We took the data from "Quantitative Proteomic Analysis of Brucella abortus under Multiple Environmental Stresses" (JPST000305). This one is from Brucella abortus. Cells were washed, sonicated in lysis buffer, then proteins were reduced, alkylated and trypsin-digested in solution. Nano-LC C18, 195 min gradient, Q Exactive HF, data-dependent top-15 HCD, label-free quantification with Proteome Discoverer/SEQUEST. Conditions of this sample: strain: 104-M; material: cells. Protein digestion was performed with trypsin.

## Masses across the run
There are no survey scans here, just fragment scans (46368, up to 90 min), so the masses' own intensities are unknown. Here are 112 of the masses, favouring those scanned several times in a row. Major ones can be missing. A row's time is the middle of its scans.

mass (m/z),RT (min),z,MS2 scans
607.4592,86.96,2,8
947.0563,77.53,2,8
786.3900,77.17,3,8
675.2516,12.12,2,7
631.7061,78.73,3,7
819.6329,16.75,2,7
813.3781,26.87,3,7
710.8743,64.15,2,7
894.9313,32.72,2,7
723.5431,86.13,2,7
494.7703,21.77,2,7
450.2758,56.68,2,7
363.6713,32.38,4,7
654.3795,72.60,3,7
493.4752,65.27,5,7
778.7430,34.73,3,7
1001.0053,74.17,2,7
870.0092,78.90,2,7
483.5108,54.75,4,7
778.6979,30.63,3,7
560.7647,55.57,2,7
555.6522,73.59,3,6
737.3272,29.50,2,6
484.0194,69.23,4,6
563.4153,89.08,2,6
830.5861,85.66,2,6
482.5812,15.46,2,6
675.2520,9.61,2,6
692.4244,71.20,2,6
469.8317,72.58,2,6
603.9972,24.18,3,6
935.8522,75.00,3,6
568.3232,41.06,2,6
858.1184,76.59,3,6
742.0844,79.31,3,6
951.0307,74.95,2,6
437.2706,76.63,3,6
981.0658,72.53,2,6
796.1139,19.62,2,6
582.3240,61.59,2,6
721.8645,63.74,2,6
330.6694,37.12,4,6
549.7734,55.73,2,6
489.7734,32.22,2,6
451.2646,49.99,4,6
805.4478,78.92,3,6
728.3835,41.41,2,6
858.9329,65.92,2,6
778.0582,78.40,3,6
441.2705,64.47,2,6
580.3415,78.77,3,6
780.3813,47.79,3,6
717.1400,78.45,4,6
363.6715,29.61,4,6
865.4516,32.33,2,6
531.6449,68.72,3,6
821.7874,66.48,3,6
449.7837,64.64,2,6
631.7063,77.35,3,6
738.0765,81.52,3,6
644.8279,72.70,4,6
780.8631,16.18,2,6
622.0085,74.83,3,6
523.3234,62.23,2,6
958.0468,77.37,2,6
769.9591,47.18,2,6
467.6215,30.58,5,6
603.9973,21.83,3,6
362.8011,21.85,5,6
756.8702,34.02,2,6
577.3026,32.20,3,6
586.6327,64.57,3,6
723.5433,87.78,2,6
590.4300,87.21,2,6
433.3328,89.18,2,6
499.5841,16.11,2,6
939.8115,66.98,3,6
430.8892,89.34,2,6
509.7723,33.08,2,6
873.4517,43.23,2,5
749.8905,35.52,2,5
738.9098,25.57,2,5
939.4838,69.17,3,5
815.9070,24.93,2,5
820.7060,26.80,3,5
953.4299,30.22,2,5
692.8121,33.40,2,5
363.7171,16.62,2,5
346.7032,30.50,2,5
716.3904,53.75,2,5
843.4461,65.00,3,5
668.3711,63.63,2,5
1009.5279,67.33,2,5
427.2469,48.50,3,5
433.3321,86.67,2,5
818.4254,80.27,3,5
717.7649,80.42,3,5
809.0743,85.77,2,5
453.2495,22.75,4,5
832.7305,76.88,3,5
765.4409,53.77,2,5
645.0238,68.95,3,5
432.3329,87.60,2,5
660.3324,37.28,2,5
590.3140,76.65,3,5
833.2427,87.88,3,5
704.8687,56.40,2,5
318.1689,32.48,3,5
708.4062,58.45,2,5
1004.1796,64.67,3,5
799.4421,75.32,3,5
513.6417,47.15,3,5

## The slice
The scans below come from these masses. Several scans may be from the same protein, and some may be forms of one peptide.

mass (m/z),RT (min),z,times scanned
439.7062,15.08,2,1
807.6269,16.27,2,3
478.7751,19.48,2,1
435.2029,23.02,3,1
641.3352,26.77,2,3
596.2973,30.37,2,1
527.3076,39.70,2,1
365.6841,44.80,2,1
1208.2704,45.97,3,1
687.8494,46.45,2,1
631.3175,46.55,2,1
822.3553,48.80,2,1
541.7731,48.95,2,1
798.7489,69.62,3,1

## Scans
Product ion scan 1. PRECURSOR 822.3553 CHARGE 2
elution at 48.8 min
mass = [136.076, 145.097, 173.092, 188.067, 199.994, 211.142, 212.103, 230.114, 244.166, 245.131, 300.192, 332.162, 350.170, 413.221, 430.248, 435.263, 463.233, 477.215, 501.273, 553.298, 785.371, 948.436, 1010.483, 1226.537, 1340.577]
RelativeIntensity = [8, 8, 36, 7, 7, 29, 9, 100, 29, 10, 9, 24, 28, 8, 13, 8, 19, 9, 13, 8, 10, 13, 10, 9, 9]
Annotation:
  173.092 b2
  244.166 y2
  948.436 y7
  430.248 y3
  785.371 y6
  1226.537 y9
  1340.577 y10
  413.221 y3-NH3
  136.076 immonium Y
  145.097 a2
What it could be:
1) TAMNDYYMSHWPK	0.99
Protein: BacA, bacteroid development protein (bacA, F8WJV1)

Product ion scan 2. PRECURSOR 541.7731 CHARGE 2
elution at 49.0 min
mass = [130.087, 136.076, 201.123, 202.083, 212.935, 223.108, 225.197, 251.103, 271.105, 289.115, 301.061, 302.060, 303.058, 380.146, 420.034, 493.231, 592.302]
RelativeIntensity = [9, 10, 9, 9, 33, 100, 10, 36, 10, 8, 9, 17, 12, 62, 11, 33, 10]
Annotation:
  223.108 a2
  380.146 b3
  251.103 b2
  493.231 b4
  136.076 immonium Y
  271.105 internal SNS-H2O
  592.302 b5
  202.083 internal SN
  201.123 internal SI
  289.115 internal SNS
What it could be:
1) SYEIVSNSIA	0.90
Protein: Luciferase-like monooxygenase (BruAb1_1093, Q57D50)

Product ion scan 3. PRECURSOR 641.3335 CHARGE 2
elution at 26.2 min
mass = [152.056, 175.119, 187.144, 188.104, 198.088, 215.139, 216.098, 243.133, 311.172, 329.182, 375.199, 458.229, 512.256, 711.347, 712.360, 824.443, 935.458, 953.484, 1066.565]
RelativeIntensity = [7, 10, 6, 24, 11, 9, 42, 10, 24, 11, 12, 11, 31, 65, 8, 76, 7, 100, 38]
Annotation:
  953.484 y8
  824.443 y7
  711.347 y6
  216.098 b2
  1066.565 y9
  512.256 y4
  311.172 b3-H2O
  188.104 a2
  375.199 y3
  329.182 b3
  458.229 b4
  198.088 b2-H2O
  175.119 y1
  243.133 internal LE
  215.139 internal TL
  935.458 y8-H2O
  187.144 internal TL-CO
What it could be:
1) NTLELAQHAER	0.99
Protein: Luciferase-like monooxygenase (BruAb1_1093, Q57D50)

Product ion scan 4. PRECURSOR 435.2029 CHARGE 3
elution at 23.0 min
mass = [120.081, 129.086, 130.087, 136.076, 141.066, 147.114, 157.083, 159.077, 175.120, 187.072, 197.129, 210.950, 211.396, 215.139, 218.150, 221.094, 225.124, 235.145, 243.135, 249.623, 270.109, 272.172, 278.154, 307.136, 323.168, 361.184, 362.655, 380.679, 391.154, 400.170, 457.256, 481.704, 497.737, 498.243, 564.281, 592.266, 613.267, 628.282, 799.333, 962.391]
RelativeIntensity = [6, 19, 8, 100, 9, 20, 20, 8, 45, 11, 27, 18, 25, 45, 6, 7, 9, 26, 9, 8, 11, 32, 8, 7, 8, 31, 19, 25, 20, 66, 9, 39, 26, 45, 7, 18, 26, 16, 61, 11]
Annotation:
  136.076 immonium Y
  400.170 y7++
  799.333 y7
  498.243 y4
  175.120 y1
  215.139 a2
  481.704 y8++
  361.184 y3
  613.267 y5
  362.655 y6-H2O++
  962.391 y8
  187.072 internal GE
  225.124 b2-H2O
  243.135 b2
  159.077 internal GE-CO
  249.623 y4++
  221.094 internal YG
  307.136 y5++
What it could be:
1) ELVYGEDHADR	0.99
Protein: BacA, bacteroid development protein (bacA, F8WJV1)

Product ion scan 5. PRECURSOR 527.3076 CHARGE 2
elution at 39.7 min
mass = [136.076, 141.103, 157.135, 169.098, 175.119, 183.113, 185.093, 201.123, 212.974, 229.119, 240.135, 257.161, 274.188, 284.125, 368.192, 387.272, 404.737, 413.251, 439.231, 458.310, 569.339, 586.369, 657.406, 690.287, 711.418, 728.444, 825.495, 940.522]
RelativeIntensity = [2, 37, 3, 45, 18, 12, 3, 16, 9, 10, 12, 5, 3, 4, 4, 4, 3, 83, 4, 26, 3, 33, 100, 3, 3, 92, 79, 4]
Annotation:
  657.406 y6
  728.444 y7
  413.251 y8++
  825.495 y8
  169.098 internal PA
  141.103 internal PA-CO
  586.369 y5
  458.310 y4
  175.119 y1
  201.123 a2
  240.135 internal PAA
  229.119 b2
  257.161 y2-NH3
  284.125 internal DPA
  387.272 y3
  368.192 internal PAAQ
  439.231 internal PAAQA
  940.522 y9
  711.418 y7-NH3
  569.339 y5-NH3
  274.188 y2
  404.737 y8-NH3++
What it could be:
1) LDPAAQALVR	0.99
Protein: Luciferase-like monooxygenase (BruAb1_1093, Q57D50)

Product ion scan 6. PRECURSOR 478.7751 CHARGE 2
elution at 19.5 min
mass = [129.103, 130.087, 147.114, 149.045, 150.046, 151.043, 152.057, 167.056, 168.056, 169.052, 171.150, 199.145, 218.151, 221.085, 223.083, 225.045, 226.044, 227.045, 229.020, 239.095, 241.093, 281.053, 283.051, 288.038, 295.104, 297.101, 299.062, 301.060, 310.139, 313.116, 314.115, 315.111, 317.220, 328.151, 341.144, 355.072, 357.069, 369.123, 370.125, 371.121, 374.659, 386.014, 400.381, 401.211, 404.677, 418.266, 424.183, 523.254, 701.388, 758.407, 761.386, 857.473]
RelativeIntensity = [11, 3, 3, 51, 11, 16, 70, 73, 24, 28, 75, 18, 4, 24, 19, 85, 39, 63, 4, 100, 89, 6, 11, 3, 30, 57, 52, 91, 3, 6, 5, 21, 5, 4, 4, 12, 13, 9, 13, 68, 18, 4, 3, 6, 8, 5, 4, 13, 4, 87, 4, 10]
Annotation:
  758.407 y8
  171.150 a2
  199.145 b2
  129.103 y1-H2O
  857.473 y9
  418.266 y4
  317.220 y3
  218.151 y2
  701.388 y7
  147.114 y1
  130.087 y1-NH3
What it could be:
1) VVGGPETVAK	0.99
Protein: Luciferase-like monooxygenase (BruAb1_1093, Q57D50)

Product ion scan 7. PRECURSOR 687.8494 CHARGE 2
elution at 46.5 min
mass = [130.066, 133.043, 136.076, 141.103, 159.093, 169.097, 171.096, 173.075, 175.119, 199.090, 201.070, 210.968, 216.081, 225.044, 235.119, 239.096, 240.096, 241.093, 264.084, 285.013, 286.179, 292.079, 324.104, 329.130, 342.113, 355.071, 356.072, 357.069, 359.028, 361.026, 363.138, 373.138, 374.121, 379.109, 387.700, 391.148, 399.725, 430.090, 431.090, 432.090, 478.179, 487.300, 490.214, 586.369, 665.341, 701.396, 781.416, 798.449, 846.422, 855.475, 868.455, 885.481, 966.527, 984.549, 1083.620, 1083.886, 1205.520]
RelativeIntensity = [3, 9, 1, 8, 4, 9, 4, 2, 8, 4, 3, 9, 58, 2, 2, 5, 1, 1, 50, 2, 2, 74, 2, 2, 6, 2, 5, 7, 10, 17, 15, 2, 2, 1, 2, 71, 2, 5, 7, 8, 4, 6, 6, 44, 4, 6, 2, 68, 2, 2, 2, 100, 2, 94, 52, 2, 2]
Annotation: nothing assigned
What it could be: no reliable match

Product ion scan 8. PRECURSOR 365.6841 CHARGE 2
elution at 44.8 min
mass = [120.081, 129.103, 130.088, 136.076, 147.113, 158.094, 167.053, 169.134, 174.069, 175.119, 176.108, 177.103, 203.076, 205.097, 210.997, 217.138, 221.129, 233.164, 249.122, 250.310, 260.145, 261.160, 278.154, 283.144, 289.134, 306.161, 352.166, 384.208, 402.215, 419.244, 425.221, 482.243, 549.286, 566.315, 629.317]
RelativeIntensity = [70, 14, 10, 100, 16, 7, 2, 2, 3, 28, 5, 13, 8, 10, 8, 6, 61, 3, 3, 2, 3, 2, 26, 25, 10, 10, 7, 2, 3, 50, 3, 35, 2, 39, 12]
Annotation: nothing assigned
What it could be: unassigned

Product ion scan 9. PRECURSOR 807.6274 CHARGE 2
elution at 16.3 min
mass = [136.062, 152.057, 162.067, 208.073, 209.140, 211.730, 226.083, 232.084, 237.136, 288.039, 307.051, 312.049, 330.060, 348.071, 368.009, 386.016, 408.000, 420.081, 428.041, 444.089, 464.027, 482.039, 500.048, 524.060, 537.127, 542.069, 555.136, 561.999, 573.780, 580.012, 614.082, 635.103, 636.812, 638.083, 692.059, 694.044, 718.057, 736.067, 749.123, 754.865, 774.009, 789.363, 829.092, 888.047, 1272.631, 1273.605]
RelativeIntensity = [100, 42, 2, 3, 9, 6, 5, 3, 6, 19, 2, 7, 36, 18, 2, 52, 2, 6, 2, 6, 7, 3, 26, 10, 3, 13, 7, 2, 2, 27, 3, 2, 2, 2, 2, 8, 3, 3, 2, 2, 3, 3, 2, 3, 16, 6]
Annotation: nothing assigned
What it could be: no confident match

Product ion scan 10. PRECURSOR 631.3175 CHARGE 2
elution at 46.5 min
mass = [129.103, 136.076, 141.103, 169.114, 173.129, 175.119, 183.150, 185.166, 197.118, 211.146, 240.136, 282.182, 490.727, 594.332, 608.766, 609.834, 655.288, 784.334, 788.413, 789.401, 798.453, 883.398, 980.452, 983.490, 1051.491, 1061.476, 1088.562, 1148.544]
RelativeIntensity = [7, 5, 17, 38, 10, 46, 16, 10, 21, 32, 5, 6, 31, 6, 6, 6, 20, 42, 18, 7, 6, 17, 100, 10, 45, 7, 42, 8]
Annotation:
  980.452 y8
  175.119 y1
  1051.491 y9
  784.334 y6
  211.146 b2
  490.727 y8++
  655.288 y5
  883.398 y7
  183.150 a2
  1148.544 y10
  282.182 b3
  136.076 immonium Y
What it could be:
1) LPAPVEGYMER	0.99
Protein: Luciferase-like monooxygenase (BruAb1_1093, Q57D50)

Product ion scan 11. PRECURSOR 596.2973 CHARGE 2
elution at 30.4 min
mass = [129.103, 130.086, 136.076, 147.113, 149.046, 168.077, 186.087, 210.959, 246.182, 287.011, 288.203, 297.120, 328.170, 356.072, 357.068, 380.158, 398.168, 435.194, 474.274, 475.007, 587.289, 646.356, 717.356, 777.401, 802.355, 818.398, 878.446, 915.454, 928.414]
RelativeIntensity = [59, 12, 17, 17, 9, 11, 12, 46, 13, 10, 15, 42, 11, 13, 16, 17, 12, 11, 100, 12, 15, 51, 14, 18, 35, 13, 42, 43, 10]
Annotation:
  474.274 y4
  129.103 y1-H2O
  646.356 y6
  297.120 b3-NH3
  878.446 y8
  777.401 y7
  147.113 y1
  587.289 precursor-H2O++
  246.182 y2
  130.086 y1-NH3
  398.168 b4-NH3
  186.087 b2
  328.170 internal PMV
  168.077 b2-H2O
  928.414 b9-H2O
What it could be:
1) QGQTMTAPMVK	0.99
Protein: Acid shock protein (BruAb2_0746, Q577N6)

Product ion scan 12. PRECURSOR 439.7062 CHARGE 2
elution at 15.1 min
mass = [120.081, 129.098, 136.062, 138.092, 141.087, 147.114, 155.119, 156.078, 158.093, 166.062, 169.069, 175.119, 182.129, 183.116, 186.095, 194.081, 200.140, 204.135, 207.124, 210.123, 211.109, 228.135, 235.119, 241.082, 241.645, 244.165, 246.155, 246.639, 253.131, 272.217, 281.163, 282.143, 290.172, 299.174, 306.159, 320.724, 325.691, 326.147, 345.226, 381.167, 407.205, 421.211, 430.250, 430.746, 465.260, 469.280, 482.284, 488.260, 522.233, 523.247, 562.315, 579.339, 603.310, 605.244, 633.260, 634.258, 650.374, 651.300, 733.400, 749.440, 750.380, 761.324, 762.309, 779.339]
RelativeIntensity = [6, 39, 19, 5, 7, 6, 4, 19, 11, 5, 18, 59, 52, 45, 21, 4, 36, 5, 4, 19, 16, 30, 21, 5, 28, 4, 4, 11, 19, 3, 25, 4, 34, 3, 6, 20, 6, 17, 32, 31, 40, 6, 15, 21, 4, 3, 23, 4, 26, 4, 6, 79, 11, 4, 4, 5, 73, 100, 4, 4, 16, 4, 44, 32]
Annotation:
  175.119 y1
  762.309 y6-NH3
  407.205 y3
  200.140 a2
  779.339 y6
  381.167 y6-H2O++
  228.135 b2
  522.233 y4
  210.123 b2-H2O
  326.147 y5++
  211.109 b2-NH3
  158.093 y1-NH3
  306.159 y2
  634.258 y5-NH3
  761.324 y6-H2O
  633.260 y5-H2O
What it could be:
1) VQEDTMR	0.99
Protein: BacA, bacteroid development protein (bacA, F8WJV1)

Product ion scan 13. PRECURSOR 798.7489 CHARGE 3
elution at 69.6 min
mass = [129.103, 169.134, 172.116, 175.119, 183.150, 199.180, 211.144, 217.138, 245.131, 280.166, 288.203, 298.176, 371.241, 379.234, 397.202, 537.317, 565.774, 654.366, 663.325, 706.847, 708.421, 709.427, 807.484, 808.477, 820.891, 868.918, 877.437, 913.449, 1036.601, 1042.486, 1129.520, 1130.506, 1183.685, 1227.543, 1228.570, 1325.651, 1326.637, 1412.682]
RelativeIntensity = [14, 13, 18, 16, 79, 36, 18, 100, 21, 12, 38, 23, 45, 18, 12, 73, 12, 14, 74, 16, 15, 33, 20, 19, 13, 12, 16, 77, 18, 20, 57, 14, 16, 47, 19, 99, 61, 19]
Annotation:
  217.138 a2
  1325.651 y13
  183.150 internal IP-CO
  913.449 y9
  663.325 y13++
  1129.520 y11
  288.203 y2
  298.176 internal PLS
  245.131 b2
  1042.486 y10
  1412.682 y14
  211.144 internal IP
  877.437 y17++
  706.847 y14++
  175.119 y1
  654.366 y6
  820.891 y16++
  280.166 internal PLS-H2O
  868.918 y17-NH3++
What it could be:
1) MIPLSVLDLSPVSEGSDAAHSLR	0.99
Protein: Luciferase-like monooxygenase (BruAb1_1093, Q57D50)

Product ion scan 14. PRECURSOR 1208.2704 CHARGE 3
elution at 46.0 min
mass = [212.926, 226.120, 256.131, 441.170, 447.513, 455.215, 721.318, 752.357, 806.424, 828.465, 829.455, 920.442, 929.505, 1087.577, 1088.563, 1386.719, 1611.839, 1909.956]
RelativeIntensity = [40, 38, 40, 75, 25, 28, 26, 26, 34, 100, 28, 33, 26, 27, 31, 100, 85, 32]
Annotation: nothing assigned
What it could be: unidentified

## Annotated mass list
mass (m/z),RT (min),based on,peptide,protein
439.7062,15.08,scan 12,VQEDTMR,bacA
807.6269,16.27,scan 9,unassigned,-
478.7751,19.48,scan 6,VVGGPETVAK,Luciferase-like monooxygenase (Q57D50)
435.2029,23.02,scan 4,ELVYGEDHADR,bacA
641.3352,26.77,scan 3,NTLELAQHAER,Luciferase-like monooxygenase (Q57D50)
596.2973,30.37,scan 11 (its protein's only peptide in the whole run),QGQTMTAPMVK,Acid shock protein (Q577N6) (rests on one peptide)
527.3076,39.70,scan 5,LDPAAQALVR,Luciferase-like monooxygenase (Q57D50)
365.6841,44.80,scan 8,unassigned,-
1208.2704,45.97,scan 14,unassigned,-
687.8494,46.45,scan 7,unassigned,-
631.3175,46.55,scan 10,LPAPVEGYMER,Luciferase-like monooxygenase (Q57D50)
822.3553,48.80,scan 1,TAMNDYYMSHWPK,bacA
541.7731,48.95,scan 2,SYEIVSNSIA,Luciferase-like monooxygenase (Q57D50)
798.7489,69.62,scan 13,MIPLSVLDLSPVSEGSDAAHSLR,Luciferase-like monooxygenase (Q57D50)

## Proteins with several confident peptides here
- Scans 1, 4 and 12: 3 peptides of BacA, bacteroid development protein (bacA, F8WJV1). These scans cover residues 172-184, 195-201 and 286-296 of its 415 residues.
- Scans 2, 3, 5, 6, 10 and 13: 6 peptides of Luciferase-like monooxygenase (BruAb1_1093, Q57D50). These scans cover residues 1-34, 253-273, 280-289 and 318-327 of its 327 residues.